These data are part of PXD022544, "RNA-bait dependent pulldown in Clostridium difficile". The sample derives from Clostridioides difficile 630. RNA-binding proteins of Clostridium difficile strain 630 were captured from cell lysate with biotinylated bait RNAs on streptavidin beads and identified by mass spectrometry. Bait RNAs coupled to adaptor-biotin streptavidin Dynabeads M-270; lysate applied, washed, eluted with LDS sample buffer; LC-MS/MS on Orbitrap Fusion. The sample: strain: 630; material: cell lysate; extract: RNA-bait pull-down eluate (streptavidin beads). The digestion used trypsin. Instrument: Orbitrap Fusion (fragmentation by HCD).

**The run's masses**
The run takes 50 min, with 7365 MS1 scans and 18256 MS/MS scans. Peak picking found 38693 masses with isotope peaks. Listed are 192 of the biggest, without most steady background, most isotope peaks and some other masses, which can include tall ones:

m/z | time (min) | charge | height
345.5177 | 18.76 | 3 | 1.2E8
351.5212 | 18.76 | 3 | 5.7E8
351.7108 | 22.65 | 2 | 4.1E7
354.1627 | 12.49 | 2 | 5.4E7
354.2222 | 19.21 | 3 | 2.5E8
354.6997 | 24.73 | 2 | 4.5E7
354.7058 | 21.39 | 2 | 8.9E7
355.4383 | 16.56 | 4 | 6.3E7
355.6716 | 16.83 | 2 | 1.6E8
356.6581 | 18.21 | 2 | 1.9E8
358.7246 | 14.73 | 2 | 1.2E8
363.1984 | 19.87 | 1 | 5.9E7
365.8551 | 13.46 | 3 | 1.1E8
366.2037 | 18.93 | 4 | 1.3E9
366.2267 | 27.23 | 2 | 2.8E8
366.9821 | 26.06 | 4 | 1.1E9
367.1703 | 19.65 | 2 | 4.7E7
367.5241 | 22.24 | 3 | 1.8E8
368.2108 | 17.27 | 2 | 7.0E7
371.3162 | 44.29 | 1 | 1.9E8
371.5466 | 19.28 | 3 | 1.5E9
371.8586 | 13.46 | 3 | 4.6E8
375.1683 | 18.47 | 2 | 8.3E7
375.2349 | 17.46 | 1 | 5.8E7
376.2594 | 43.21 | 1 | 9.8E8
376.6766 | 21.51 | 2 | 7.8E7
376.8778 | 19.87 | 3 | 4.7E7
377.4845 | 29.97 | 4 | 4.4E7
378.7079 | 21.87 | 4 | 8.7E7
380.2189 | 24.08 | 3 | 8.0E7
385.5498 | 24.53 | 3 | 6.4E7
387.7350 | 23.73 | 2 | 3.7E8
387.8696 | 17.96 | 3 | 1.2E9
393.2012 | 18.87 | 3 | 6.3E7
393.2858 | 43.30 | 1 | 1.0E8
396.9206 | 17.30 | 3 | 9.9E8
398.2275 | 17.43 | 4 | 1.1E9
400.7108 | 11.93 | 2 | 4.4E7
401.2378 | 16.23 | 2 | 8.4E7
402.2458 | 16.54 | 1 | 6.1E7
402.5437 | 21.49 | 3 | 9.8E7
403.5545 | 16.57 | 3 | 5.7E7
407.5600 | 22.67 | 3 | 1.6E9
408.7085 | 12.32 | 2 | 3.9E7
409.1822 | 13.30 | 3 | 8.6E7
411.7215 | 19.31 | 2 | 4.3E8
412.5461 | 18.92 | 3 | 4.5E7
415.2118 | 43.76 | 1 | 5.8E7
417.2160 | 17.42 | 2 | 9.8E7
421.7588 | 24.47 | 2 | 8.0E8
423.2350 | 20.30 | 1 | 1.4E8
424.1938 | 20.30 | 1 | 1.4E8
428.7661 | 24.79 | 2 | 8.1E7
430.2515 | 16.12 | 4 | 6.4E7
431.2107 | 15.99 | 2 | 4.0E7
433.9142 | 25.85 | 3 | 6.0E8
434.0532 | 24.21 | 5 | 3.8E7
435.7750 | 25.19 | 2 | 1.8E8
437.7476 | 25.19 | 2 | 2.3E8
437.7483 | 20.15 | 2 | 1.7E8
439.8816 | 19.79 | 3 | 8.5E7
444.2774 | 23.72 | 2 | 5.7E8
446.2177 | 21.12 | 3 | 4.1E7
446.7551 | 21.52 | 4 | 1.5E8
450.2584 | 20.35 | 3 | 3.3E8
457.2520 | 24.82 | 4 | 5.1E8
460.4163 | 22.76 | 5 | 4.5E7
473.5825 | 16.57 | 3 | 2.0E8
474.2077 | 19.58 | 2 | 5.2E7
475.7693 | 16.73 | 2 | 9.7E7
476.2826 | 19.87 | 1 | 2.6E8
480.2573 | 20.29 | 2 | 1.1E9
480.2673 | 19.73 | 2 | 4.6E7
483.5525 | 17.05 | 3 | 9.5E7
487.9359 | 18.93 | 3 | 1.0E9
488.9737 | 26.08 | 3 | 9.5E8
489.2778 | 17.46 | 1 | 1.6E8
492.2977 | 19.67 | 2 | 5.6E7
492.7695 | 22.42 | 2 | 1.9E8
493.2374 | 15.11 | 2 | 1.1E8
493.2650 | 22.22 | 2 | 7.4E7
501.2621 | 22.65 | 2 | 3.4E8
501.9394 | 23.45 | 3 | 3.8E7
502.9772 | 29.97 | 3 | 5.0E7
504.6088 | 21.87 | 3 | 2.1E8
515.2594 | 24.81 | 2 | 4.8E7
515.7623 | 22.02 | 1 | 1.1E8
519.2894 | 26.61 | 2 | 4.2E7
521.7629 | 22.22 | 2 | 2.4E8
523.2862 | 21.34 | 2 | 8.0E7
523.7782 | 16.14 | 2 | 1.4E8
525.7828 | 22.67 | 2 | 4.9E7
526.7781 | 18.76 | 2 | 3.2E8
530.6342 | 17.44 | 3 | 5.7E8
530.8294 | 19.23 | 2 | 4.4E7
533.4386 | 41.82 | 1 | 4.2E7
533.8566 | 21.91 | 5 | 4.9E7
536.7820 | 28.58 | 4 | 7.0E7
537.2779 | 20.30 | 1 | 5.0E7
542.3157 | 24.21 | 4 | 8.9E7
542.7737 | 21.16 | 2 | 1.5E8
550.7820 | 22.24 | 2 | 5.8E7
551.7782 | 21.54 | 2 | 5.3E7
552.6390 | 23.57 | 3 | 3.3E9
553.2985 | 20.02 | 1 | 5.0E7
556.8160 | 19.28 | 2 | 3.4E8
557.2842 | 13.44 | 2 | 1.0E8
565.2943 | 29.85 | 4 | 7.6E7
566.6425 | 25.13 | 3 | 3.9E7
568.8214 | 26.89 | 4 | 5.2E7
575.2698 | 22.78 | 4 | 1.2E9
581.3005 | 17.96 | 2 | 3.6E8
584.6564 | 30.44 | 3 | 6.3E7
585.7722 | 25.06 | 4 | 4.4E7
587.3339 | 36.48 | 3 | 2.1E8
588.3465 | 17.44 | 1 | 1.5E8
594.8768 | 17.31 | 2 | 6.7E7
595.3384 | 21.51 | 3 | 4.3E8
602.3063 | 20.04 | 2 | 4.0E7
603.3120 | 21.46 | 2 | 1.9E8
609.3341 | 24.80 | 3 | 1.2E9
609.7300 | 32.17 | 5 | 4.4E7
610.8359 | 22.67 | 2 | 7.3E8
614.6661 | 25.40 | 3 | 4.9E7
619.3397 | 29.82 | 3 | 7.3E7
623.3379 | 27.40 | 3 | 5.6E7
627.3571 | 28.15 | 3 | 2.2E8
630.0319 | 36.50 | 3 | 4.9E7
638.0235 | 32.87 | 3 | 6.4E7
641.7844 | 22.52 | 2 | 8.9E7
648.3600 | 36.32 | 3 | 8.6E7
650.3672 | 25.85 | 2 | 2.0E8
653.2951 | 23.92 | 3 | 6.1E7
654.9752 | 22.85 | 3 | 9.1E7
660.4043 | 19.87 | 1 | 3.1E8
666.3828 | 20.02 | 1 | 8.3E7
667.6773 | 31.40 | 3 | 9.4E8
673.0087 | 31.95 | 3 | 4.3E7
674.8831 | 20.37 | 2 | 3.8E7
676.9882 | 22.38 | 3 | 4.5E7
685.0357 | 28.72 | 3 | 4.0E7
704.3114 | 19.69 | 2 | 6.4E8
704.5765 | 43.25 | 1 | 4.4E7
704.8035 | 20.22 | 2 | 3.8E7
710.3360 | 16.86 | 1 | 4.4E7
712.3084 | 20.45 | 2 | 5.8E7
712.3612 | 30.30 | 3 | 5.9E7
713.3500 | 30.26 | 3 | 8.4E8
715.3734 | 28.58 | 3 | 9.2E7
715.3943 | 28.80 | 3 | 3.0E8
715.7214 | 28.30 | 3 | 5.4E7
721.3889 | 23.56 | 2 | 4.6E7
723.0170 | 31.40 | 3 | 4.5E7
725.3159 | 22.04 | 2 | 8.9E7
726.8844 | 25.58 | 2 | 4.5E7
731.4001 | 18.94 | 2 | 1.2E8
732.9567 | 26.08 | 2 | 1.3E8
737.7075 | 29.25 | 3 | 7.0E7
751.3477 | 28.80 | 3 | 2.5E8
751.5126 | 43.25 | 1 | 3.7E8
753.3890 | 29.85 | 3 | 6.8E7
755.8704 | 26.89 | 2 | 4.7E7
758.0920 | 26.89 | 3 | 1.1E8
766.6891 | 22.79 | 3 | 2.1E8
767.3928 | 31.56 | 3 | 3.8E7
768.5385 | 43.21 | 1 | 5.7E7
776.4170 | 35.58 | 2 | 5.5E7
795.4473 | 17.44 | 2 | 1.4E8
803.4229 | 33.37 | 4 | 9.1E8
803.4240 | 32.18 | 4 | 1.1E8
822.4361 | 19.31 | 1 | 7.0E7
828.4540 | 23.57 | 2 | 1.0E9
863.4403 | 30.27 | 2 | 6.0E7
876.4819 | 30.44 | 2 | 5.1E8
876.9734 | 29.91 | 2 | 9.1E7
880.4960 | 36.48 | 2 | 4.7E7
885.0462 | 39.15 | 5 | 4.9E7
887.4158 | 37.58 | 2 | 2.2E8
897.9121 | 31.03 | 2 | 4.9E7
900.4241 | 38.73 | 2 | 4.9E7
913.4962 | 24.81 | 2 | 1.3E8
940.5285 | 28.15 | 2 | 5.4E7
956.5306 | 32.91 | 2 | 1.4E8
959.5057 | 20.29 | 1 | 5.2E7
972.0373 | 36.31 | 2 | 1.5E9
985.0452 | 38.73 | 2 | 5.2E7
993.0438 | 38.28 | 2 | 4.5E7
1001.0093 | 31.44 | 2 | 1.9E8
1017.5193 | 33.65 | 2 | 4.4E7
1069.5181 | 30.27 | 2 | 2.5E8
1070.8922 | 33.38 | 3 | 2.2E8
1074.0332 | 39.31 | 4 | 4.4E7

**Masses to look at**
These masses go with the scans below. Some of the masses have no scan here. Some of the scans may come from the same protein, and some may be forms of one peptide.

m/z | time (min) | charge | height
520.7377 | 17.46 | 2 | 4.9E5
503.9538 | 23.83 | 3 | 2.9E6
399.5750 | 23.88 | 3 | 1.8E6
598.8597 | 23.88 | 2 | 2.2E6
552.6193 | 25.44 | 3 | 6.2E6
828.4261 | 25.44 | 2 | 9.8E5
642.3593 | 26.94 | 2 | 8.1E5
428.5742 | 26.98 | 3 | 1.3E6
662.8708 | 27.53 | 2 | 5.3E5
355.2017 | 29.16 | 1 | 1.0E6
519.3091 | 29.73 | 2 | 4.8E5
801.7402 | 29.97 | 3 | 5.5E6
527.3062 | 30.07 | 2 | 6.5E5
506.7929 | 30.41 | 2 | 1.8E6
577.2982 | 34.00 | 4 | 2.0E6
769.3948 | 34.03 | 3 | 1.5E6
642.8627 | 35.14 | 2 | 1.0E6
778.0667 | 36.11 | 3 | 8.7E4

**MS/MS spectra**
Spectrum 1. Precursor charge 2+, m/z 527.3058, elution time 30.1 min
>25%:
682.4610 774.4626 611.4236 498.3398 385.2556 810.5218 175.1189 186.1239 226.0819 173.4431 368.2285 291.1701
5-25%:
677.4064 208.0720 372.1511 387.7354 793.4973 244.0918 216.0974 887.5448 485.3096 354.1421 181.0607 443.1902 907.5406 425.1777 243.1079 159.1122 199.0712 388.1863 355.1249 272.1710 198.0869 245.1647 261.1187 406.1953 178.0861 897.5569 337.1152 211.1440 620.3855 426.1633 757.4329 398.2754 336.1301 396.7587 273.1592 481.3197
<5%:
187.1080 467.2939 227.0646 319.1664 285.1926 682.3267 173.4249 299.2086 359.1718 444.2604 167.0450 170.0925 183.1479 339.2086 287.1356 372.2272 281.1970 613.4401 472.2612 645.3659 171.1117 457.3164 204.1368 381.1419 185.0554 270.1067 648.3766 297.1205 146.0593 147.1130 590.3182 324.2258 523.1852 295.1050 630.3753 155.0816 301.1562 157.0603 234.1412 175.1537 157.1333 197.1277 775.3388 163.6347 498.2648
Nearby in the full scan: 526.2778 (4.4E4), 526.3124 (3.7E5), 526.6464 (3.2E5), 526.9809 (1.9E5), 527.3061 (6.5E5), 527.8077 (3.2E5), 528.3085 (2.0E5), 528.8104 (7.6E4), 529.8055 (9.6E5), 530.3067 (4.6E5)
Leading candidate: (ac)-NSQAILPLR (highly likely, 85%)
Matched peaks:
682.4610 y6+
611.4236 y5+
498.3398 y4+
385.2556 y3+
810.5218 y7+
175.1189 y1+
226.0819 b2-H2O+
368.2285 y3-NH3+
372.1511 b3+
793.4973 y7-NH3+
244.0918 b2+
216.0974 a2+
354.1421 b3-H2O+
443.1902 b4+
425.1777 b4-H2O+
355.1249 b3-NH3+
897.5569 y8+
211.1440 internal LP
426.1633 b4-NH3+
227.0646 b2-NH3+
183.1479 internal LP-CO
287.1356 internal SQA
324.2258 internal ILP
157.0603 b1+

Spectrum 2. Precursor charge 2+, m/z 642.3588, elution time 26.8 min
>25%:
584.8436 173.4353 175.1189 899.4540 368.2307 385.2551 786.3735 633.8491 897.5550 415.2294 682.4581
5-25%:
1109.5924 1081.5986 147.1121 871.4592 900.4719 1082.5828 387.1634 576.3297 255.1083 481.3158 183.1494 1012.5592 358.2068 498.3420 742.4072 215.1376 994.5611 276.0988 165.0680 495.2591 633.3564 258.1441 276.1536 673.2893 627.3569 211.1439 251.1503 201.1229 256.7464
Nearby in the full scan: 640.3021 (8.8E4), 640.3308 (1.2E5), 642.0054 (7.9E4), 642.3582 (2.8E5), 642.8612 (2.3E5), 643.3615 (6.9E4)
Relative to scan 1, this peptide measures about 230.11 Da heavier. The peaks in common include that scan's y1+, y3+, y4+, y6+ and y8+. Shifted by that mass: scan 1's b1+ to 387.1634 (b3+ here), b4+ to 673.2893 (b6+ here).
Leading candidate: DRN(deam)SQAILPLR (almost certain, 99%)
Matched peaks:
584.8436 y10++
175.1189 y1+
899.4540 b8+
368.2307 y3-NH3+
385.2551 y3+
786.3735 b7+
633.8491 prec-NH3++
897.5550 y8+
682.4581 y6+
1109.5924 b10+
1081.5986 a10+
871.4592 a8+
387.1634 b3+
576.3297 y10-NH3++
255.1083 b2-NH3+
481.3158 y4-NH3+
183.1494 internal LP-CO
498.3420 y4+
994.5611 y9-H2O+
633.3564 prec-H2O++
673.2893 b6+
211.1439 internal LP

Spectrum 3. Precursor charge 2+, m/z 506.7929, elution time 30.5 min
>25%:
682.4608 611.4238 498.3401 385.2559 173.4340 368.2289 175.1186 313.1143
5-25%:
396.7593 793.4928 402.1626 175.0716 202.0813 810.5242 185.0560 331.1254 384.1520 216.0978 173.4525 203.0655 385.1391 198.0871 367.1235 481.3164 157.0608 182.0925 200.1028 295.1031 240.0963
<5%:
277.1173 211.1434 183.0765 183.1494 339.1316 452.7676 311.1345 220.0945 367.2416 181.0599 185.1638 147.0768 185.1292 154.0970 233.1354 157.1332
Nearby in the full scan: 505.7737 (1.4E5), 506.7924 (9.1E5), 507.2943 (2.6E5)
Compared with scan 2, this peptide measures about 271.13 Da lighter. The peaks in common include scan 2's y1+, y3+, y4+ and y6+. Shifted by that mass: scan 2's b6+ to 402.1626 (b4+ here).
Leading candidate: N(deam)SQAILPLR (almost certain, 98%)
Matched peaks:
682.4608 y6+
611.4238 y5+
498.3401 y4+
385.2559 y3+
368.2289 y3-NH3+
175.1186 y1+
313.1143 b3-H2O+
793.4928 y7-NH3+
402.1626 b4+
175.0716 a2+
810.5242 y7+
185.0560 b2-H2O+
331.1254 b3+
384.1520 b4-H2O+
216.0978 internal SQ
203.0655 b2+
385.1391 b4-NH3+
198.0871 internal SQ-H2O
481.3164 y4-NH3+
200.1028 internal QA
211.1434 internal LP
183.1494 internal LP-CO
185.1292 internal AI
157.1332 internal AI-CO

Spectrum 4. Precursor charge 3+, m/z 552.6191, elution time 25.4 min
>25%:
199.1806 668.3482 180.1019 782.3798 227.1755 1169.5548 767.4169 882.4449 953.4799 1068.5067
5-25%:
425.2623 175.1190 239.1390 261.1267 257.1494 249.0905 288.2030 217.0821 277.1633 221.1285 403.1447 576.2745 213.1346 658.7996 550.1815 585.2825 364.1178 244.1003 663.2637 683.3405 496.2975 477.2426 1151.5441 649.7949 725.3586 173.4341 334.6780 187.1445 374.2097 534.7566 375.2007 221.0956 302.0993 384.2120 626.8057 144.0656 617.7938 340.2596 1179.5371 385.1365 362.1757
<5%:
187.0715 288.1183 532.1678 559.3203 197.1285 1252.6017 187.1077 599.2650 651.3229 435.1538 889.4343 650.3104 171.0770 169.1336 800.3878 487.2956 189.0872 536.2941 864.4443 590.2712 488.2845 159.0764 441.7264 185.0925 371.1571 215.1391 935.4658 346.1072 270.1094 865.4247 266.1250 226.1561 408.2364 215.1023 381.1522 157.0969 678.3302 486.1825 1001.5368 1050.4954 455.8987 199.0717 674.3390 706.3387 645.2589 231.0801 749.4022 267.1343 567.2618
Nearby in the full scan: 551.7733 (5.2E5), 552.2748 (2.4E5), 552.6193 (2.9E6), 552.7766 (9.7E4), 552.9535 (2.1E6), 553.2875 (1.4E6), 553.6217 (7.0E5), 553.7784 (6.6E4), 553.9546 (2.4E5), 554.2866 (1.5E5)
Leading candidate: IIIM(ox)TDADVDGAHIR (almost certain, 99%)
Matched peaks:
199.1806 a2+
668.3482 y6+
227.1755 b2+
1169.5548 y11+
767.4169 y7+
882.4449 y8+
953.4799 y9+
1068.5067 y10+
425.2623 y3+
175.1190 y1+
261.1267 internal IM(ox)
249.0905 internal M(ox)T
288.2030 y2+
217.0821 internal TD
277.1633 y5++
403.1447 internal TDAD
576.2745 y11-H2O++
213.1346 y3++
658.7996 y12++
585.2825 y11++
364.1178 internal M(ox)TD
496.2975 y4+
477.2426 y9++
1151.5441 y11-H2O+
649.7949 y12-H2O++
334.6780 y6++
374.2097 internal IIM(ox)
534.7566 y10++
221.0956 internal M(ox)T-CO
302.0993 internal DAD
384.2120 y7++
340.2596 b3+
362.1757 internal IM(ox)T
187.0715 internal DA
288.1183 internal TDA
187.1077 internal DV-CO
651.3229 y6-NH3+
435.1538 internal M(ox)TDA
889.4343 b8+
487.2956 b4+
189.0872 internal TD-CO
536.2941 y5-NH3+
159.0764 internal DA-CO
441.7264 y8++
935.4658 y9-H2O+
346.1072 internal M(ox)TD-H2O
270.1094 internal TDA-H2O
865.4247 y8-NH3+
266.1250 internal GAH
408.2364 y3-NH3+
215.1023 internal DV
381.1522 internal DGAH
1050.4954 y10-H2O+
199.0717 internal TD-H2O
706.3387 y13-H2O++
231.0801 internal M(ox)T-H2O
749.4022 y7-H2O+

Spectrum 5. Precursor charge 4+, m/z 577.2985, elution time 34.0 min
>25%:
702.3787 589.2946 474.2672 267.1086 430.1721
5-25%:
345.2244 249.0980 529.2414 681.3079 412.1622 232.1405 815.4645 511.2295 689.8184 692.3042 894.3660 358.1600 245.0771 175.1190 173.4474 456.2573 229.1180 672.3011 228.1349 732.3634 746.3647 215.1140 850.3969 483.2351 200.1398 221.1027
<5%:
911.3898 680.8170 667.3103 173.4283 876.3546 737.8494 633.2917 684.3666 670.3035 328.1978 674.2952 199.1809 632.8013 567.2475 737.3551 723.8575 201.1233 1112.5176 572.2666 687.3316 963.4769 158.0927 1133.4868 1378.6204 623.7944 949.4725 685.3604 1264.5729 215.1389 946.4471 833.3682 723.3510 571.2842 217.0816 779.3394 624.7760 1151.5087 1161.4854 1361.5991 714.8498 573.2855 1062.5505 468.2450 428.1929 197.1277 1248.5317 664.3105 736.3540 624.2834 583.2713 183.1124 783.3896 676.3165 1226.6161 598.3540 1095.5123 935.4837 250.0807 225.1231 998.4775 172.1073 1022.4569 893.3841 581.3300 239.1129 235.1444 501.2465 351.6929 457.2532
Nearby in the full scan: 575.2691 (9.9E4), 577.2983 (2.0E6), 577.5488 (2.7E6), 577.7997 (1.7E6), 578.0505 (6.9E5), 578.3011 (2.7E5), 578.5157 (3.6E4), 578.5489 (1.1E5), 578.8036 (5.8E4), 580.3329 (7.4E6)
Leading candidate: EHYVYSDKELNILLDEIGR (almost certain, 99%)
Matched peaks:
702.3787 y6+
589.2946 y5+
474.2672 y4+
267.1086 b2+
430.1721 b3+
345.2244 y3+
249.0980 b2-H2O+
529.2414 b4+
681.3079 b11-NH3++
412.1622 b3-H2O+
232.1405 y2+
815.4645 y7+
511.2295 b4-H2O+
689.8184 b11++
692.3042 b5+
894.3660 b7+
358.1600 internal LDE
245.0771 internal DE
175.1190 y1+
456.2573 y4-H2O+
229.1180 internal LD
228.1349 internal LN
746.3647 b12++
215.1140 y2-NH3+
200.1398 internal LN-CO
680.8170 b11-H2O++
876.3546 b7-H2O+
737.8494 b12-NH3++
684.3666 y6-H2O+
328.1978 y3-NH3+
674.2952 b5-H2O+
632.8013 b10++
567.2475 b9-H2O++
737.3551 b12-H2O++
201.1233 internal LD-CO
572.2666 y5-NH3+
158.0927 y1-NH3+
1133.4868 b9-H2O+
1378.6204 b11+
623.7944 b10-H2O++
571.2842 y5-H2O+
217.0816 internal DE-CO
779.3394 b6+
1151.5087 b9+
1361.5991 b11-NH3+
664.3105 a5+
624.2834 b10-NH3++
1022.4569 b8+
239.1129 a2+
501.2465 a4+
351.6929 y6++

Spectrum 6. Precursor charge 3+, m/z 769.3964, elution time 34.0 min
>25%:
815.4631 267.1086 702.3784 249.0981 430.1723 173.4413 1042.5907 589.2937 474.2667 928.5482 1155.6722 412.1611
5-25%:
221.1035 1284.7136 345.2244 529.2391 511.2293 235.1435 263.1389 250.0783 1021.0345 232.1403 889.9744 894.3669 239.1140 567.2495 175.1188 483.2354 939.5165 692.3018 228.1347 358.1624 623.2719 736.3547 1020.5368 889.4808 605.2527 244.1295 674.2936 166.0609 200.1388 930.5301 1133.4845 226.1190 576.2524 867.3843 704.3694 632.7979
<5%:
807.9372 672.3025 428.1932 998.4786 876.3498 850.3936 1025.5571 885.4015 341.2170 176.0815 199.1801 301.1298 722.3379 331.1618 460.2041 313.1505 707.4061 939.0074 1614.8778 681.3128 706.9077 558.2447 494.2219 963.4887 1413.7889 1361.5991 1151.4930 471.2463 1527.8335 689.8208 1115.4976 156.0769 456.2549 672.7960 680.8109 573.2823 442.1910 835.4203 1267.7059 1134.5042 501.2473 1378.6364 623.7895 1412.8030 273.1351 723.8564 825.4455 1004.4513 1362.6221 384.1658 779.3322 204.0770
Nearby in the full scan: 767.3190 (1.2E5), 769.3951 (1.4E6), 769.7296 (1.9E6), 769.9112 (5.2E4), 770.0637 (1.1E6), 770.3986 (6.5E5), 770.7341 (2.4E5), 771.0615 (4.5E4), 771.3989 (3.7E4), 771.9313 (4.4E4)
The same neutral mass as scan 5, in a different charge state and at about the same time. Shared peaks include that scan's b11++, y1+, y2+, y3+, y4+, y5+, y6+ and y7+.
Leading candidate: EHYVYSDKELNILLDEIGR (almost certain, 99%)
Matched peaks:
815.4631 y7+
267.1086 b2+
702.3784 y6+
249.0981 b2-H2O+
430.1723 b3+
1042.5907 y9+
589.2937 y5+
474.2667 y4+
928.5482 y8+
1155.6722 y10+
412.1611 b3-H2O+
1284.7136 y11+
345.2244 y3+
529.2391 b4+
511.2293 b4-H2O+
235.1435 internal YV-CO
263.1389 internal YV
1021.0345 y17++ isotope
232.1403 y2+
894.3669 b7+
239.1140 a2+
567.2495 b9-H2O++
175.1188 y1+
939.5165 y16++ isotope
692.3018 b5+
228.1347 internal LN
358.1624 internal LDE
1020.5368 y17++
889.4808 y15++
244.1295 internal DK
674.2936 b5-H2O+
200.1388 internal LN-CO
1133.4845 b9-H2O+
576.2524 b9++
632.7979 b10++
807.9372 y14++
876.3498 b7-H2O+
1025.5571 y9-NH3+
341.2170 internal LNI
301.1298 internal HY
331.1618 internal SDK
460.2041 internal SDKE
313.1505 internal SDK-H2O
707.4061 y12++ isotope
939.0074 y16++
1614.8778 y14+
681.3128 b11-NH3++
706.9077 y12++
494.2219 internal YSDK
1361.5991 b11-NH3+
1151.4930 b9+
471.2463 internal LLDE
1527.8335 y13+
689.8208 b11++
456.2549 y4-H2O+
680.8109 b11-H2O++
501.2473 a4+
1378.6364 b11+
623.7895 b10-H2O++
1412.8030 y12+
273.1351 internal HY-CO
1004.4513 b8-H2O+
779.3322 b6+

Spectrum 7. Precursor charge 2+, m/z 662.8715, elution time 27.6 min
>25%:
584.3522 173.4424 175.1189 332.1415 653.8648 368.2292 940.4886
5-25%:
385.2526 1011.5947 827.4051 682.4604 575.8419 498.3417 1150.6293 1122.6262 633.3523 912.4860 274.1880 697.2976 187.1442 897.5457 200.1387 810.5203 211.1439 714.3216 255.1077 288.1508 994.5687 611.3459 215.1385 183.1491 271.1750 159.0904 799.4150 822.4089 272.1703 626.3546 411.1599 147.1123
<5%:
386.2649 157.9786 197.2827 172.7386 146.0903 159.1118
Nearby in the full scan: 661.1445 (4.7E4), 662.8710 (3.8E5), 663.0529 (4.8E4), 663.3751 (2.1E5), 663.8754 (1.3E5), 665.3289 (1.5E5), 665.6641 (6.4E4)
Relative to scan 1, the neutral mass is about 271.13 Da heavier. Shared peaks include that scan's y1+, y3+, y4+, y6+, y7+ and y8+. Shifted by that mass: that scan's b4+ to 714.3216 (b6+ here).
Leading candidate: (ac)-DRNSQAILPLR (more likely than not, 80%)
Matched peaks:
584.3522 y10++
175.1189 y1+
653.8648 prec-H2O++
368.2292 y3-NH3+
940.4886 b8+
385.2526 y3+
1011.5947 y9+
827.4051 b7+
682.4604 y6+
575.8419 y10-NH3++
498.3417 y4+
1150.6293 b10+
1122.6262 a10+
912.4860 a8+
697.2976 b6-NH3+
897.5457 y8+
810.5203 y7+
211.1439 internal LP
714.3216 b6+
994.5687 y9-NH3+
183.1491 internal LP-CO
271.1750 y2-NH3+
411.1599 b3-NH3+

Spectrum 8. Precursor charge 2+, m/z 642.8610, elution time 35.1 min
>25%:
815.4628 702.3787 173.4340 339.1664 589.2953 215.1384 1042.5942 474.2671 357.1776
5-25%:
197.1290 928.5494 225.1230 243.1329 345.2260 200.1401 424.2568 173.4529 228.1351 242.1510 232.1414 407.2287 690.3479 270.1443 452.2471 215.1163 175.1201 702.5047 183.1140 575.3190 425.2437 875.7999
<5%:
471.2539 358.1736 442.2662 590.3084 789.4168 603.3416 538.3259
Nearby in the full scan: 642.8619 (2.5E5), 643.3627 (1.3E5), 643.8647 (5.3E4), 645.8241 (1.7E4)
Against scan 5, the neutral mass is about 1021.46 Da lighter. The peaks in common include that scan's y1+, y2+, y3+, y4+, y5+, y6+ and y7+.
Leading candidate: ELNILLDEIGR (almost certain, 99%)
Matched peaks:
815.4628 y7+
702.3787 y6+
339.1664 b3-H2O+
589.2953 y5+
215.1384 a2+
1042.5942 y9+
474.2671 y4+
357.1776 b3+
928.5494 y8+
225.1230 b2-H2O+
243.1329 b2+
345.2260 y3+
200.1401 internal LN-CO
228.1351 internal LN
232.1414 y2+
452.2471 b4-H2O+
215.1163 y2-NH3+
175.1201 y1+

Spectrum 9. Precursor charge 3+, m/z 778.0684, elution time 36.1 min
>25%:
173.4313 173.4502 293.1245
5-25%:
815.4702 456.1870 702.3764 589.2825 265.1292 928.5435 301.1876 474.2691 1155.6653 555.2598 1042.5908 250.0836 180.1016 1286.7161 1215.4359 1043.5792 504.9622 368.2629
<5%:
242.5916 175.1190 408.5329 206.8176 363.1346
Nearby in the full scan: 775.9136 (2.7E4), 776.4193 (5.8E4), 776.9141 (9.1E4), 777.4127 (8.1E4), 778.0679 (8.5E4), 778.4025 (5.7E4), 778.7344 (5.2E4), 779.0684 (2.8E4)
Against scan 6, this peptide measures about 26.02 Da heavier. Shared peaks include that scan's y1+, y4+, y5+, y6+, y7+, y8+, y9+ and y10+. Shifted by that mass: scan 6's b2+ to 293.1245, b3+ to 456.1870, b4+ to 555.2598.
Leading candidate: (+26)-EHYVYSDKELNILLDEIGR (highly likely, 85%)
Matched peaks:
293.1245 b2+
815.4702 y7+
456.1870 b3+
702.3764 y6+
589.2825 y5+
265.1292 a2+
928.5435 y8+
474.2691 y4+
1155.6653 y10+
555.2598 b4+
1042.5908 y9+
175.1190 y1+

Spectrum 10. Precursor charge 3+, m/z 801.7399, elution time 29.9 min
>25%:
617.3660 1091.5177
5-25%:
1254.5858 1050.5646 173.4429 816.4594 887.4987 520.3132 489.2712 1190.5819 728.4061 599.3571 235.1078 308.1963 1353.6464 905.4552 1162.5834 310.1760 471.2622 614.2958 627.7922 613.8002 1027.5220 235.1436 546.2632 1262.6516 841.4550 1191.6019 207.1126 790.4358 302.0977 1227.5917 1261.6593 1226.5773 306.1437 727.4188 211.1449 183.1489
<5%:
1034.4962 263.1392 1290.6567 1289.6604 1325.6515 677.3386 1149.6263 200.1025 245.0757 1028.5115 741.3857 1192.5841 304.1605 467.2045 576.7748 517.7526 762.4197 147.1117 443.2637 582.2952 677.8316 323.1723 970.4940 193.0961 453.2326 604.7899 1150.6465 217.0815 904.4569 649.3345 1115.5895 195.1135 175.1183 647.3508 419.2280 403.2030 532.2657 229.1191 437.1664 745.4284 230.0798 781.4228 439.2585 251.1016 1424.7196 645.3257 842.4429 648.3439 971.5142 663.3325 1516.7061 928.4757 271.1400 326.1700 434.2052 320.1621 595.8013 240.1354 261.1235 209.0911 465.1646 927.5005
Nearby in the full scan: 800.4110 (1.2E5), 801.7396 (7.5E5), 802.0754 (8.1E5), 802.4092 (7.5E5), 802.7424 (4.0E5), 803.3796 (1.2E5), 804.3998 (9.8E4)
Leading candidate: YM(ox)RPLIDEGYVYAAQPPLYK (almost certain, 99%)
Matched peaks:
617.3660 y5+
1091.5177 b9+
1254.5858 b10+
1050.5646 y9+
816.4594 y7+
887.4987 y8+
520.3132 y4+
1190.5819 b10-CH4SO+
728.4061 y6-NH3+
235.1078 internal YA
308.1963 internal PPL
1353.6464 b11+
905.4552 b7+
310.1760 y2+
471.2622 internal PPLY
627.7922 b10++
1027.5220 b9-CH4SO+
235.1436 internal YV-CO
546.2632 b9++
841.4550 b7-CH4SO+
207.1126 internal YA-CO
790.4358 b6+
302.0977 internal DEG
306.1437 internal YAA
211.1449 internal PL
183.1489 internal PL-CO
1034.4962 b8+
263.1392 internal YV
1290.6567 b11-CH4SO+ isotope
1289.6604 b11-CH4SO+
1325.6515 a11+
677.3386 b5+
1149.6263 y10+
200.1025 internal AQ
245.0757 internal DE
467.2045 b3+
517.7526 b8++
147.1117 y1+
323.1723 internal QPP
970.4940 b8-CH4SO+
453.2326 b7++
217.0815 internal DE-CO
195.1135 internal PP
229.1191 internal ID
745.4284 y6+
439.2585 internal PLID
648.3439 y11-NH3++
1516.7061 b12+
271.1400 internal AAQ
434.2052 internal YAAQ
320.1621 internal GYV
465.1646 internal DEGY

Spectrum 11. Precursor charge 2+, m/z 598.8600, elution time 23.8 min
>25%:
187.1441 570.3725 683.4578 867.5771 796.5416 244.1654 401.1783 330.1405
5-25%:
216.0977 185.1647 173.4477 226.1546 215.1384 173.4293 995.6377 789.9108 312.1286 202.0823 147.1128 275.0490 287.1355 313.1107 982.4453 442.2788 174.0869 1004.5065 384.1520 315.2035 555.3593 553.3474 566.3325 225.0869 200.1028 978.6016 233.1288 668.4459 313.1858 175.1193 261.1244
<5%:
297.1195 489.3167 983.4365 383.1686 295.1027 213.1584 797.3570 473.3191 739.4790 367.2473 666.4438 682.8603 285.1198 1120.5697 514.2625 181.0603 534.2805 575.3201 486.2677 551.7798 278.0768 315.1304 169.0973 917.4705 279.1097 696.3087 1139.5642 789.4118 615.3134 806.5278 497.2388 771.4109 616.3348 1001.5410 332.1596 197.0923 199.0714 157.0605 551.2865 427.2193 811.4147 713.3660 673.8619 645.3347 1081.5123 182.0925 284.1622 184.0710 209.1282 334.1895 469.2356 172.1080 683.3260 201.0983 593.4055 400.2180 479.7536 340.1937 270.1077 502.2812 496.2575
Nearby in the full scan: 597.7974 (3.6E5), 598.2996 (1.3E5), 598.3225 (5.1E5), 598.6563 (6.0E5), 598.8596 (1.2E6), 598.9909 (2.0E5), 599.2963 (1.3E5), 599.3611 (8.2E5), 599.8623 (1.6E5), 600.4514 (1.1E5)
Leading candidate: NSQAILPLRGK (almost certain, 99%)
Matched peaks:
570.3725 y5+
683.4578 y6+
867.5771 y8+
796.5416 y7+
401.1783 b4+
330.1405 b3+
216.0977 internal SQ
995.6377 y9+
312.1286 b3-H2O+
202.0823 b2+
147.1128 y1+
287.1355 internal SQA
313.1107 b3-NH3+
174.0869 a2+
384.1520 b4-NH3+
553.3474 y5-NH3+
200.1028 internal QA
978.6016 y9-NH3+
313.1858 internal QAI
383.1686 b4-H2O+
473.3191 y4+
367.2473 internal PLR
514.2625 b5+
486.2677 a5+
497.2388 b5-NH3+
184.0710 b2-H2O+
172.1080 internal QA-CO
400.2180 internal SQAI

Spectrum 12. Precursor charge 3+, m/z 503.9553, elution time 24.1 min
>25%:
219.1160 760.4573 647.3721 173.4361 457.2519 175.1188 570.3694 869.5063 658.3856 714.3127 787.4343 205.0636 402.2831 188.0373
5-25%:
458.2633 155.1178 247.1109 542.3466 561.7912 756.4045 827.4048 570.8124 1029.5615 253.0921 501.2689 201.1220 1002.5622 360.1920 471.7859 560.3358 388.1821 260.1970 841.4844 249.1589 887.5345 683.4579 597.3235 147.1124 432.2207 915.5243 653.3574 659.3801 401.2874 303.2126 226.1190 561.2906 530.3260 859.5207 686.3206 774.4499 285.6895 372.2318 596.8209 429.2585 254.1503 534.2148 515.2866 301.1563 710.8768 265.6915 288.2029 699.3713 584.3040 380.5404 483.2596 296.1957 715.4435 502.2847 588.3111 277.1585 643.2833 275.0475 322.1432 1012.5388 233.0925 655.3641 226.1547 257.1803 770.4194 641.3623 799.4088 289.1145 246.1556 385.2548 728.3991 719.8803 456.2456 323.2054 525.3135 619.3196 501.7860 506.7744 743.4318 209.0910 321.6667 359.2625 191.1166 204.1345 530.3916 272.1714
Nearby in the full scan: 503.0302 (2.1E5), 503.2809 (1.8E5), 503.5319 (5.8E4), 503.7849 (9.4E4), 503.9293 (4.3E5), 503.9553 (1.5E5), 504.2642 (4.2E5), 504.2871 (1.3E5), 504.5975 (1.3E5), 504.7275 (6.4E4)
Leading candidate: no confident match

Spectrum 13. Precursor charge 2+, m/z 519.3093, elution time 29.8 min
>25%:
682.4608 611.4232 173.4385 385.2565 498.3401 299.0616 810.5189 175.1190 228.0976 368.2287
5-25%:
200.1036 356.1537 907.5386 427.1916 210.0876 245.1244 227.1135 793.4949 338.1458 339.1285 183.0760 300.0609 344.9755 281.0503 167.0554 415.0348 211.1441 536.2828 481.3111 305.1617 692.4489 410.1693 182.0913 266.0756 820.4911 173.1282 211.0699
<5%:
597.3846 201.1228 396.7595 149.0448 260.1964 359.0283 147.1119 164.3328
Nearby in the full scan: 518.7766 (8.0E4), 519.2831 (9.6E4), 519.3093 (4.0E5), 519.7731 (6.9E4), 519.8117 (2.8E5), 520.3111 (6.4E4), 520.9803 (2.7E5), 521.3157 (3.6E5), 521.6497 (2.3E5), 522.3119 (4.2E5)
Relative to scan 1, this peptide measures about 15.99 Da lighter. Shared peaks include scan 1's y1+, y3+, y4+, y5+, y6+ and y7+. Moved by the same mass: that scan's b2+ to 228.0976, b3+ to 356.1537, b4+ to 427.1916.
Leading candidate: (+26)-NSQAILPLR (highly likely, 85%)
Matched peaks:
682.4608 y6+
611.4232 y5+
385.2565 y3+
498.3401 y4+
810.5189 y7+
175.1190 y1+
228.0976 b2+
368.2287 y3-NH3+
200.1036 a2+
356.1537 b3+
427.1916 b4+
210.0876 b2-H2O+
793.4949 y7-NH3+
338.1458 b3-H2O+
339.1285 b3-NH3+
211.1441 internal LP
481.3111 y4-NH3+
410.1693 b4-NH3+
211.0699 b2-NH3+

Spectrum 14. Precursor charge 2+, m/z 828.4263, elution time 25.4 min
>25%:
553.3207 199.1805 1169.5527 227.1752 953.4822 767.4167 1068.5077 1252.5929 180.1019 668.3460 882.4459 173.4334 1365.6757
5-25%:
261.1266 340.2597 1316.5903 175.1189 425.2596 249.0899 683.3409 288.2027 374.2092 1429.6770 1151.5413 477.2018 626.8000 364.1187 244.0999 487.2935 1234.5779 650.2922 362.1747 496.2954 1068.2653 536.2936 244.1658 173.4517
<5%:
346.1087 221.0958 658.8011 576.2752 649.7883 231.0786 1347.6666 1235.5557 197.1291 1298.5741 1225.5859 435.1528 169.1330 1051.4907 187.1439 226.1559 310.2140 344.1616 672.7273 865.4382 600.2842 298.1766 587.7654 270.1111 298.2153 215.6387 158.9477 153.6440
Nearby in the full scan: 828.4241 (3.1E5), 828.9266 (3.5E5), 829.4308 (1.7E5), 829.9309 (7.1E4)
Same neutral mass as scan 4, in a different charge state and at about the same time. Shared peaks include that scan's y4+, y6+, y7+, y8+, y9+, y10+, y11+ and y12++.
Leading candidate: IIIM(ox)TDADVDGAHIR (almost certain, 99%)
Matched peaks:
553.3207 y5+
199.1805 a2+
1169.5527 y11+
227.1752 b2+
953.4822 y9+
767.4167 y7+
1068.5077 y10+
1252.5929 y12-CH4SO+
668.3460 y6+
882.4459 y8+
1365.6757 y13-CH4SO+
261.1266 internal IM(ox)
340.2597 b3+
1316.5903 y12+
175.1189 y1+
425.2596 y3+
249.0899 internal M(ox)T
288.2027 y2+
374.2092 internal IIM(ox)
1429.6770 y13+
1151.5413 y11-H2O+
477.2018 internal IM(ox)TD
626.8000 y12-CH4SO++
364.1187 internal M(ox)TD
487.2935 b4+
650.2922 y12-NH3++
362.1747 internal IM(ox)T
496.2954 y4+
536.2936 y5-NH3+
346.1087 internal M(ox)TD-H2O
221.0958 internal M(ox)T-CO
658.8011 y12++
576.2752 y11-H2O++
649.7883 y12-H2O++
231.0786 internal M(ox)T-H2O
1298.5741 y12-H2O+
435.1528 internal M(ox)TDA
1051.4907 y10-NH3+
344.1616 internal IM(ox)T-H2O

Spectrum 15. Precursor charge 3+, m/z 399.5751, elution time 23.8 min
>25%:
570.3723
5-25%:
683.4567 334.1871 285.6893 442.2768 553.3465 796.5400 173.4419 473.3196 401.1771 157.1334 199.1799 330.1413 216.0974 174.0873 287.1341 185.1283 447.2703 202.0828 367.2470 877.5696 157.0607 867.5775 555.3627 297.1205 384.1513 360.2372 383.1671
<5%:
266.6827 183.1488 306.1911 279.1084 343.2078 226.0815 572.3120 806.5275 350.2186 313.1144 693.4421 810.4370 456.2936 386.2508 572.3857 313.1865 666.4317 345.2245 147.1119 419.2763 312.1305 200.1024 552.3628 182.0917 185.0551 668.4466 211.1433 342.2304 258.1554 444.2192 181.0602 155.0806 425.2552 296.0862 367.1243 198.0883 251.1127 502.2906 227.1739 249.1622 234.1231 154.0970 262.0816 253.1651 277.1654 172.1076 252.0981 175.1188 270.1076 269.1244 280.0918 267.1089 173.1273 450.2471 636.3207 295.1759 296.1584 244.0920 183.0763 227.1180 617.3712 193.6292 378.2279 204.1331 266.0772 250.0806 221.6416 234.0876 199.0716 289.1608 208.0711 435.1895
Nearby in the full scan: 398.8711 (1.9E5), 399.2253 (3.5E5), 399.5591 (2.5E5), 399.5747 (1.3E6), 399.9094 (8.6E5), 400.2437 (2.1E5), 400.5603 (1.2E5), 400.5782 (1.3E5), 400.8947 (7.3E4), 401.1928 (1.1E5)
The same neutral mass as scan 11, at another charge and at about the same time. Shared peaks include that scan's b3+, b4+, y1+, y4+, y5+, y6+, y7+ and y8+.
Leading candidate: NSQAILPLRGK (almost certain, 99%)
Matched peaks:
570.3723 y5+
683.4567 y6+
285.6893 y5++
553.3465 y5-NH3+
796.5400 y7+
473.3196 y4+
401.1771 b4+
157.1334 internal AI-CO
199.1799 internal IL-CO
330.1413 b3+
216.0974 internal SQ
174.0873 a2+
287.1341 internal SQA
185.1283 internal AI
202.0828 b2+
367.2470 internal PLR
867.5775 y8+
384.1513 b4-NH3+
360.2372 y3+
383.1671 b4-H2O+
183.1488 internal LP-CO
343.2078 y3-NH3+
313.1144 b3-NH3+
456.2936 y4-NH3+
313.1865 internal QAI
666.4317 y6-NH3+
147.1119 y1+
312.1305 b3-H2O+
200.1024 internal QA
185.0551 b2-NH3+
211.1433 internal LP
342.2304 y6++
198.0883 internal SQ-H2O
227.1739 internal IL
172.1076 y3-NH3++
269.1244 internal SQA-H2O
204.1331 y2+

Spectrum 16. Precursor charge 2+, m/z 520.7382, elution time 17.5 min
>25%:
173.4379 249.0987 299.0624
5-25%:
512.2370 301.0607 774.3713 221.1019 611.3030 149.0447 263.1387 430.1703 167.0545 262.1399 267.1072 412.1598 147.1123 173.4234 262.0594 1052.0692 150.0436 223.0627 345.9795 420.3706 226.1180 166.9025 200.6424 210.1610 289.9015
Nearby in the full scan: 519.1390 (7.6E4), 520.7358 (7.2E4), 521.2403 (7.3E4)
Leading candidate: EHYVYSDK (almost certain, 99%)
Matched peaks:
249.0987 b2-H2O+
512.2370 y4+
774.3713 y6+
611.3030 y5+
430.1703 b3+
262.1399 y2+
267.1072 b2+
412.1598 b3-H2O+
147.1123 y1+

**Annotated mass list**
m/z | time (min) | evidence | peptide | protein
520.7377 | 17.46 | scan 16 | EHYVYSDK | gyrB
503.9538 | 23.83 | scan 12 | not assigned | -
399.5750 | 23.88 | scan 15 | NSQAILPLRGK | gyrB
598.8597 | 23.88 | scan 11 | NSQAILPLRGK | gyrB
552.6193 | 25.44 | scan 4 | IIIM(ox)TDADVDGAHIR | gyrB
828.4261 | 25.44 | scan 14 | IIIM(ox)TDADVDGAHIR | gyrB
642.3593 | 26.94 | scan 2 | DRN(deam)SQAILPLR | gyrB
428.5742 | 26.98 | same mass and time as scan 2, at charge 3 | DRN(deam)SQAILPLR | gyrB
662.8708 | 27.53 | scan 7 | (ac)-DRNSQAILPLR (uncertain) | gyrB, if the peptide is right
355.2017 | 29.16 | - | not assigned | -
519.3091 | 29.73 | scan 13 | (+26)-NSQAILPLR | gyrB
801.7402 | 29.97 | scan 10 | YM(ox)RPLIDEGYVYAAQPPLYK | gyrB
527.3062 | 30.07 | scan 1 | (ac)-NSQAILPLR | gyrB
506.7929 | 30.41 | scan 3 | N(deam)SQAILPLR | gyrB
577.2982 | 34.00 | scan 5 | EHYVYSDKELNILLDEIGR | gyrB
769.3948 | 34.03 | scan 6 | EHYVYSDKELNILLDEIGR | gyrB
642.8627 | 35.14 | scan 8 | ELNILLDEIGR | gyrB
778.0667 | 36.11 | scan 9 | (+26)-EHYVYSDKELNILLDEIGR | gyrB

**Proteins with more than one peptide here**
- Scans 1, 2, 3, 4, 5, 6, 8, 9, 10, 11, 13, 14, 15 and 16: 8 peptides of DNA gyrase subunit B (gyrB, Q18C89). These scans cover residues 437-449, 492-506, 516-535 and 542-560 of its 633 residues. Scan 7 may belong here too.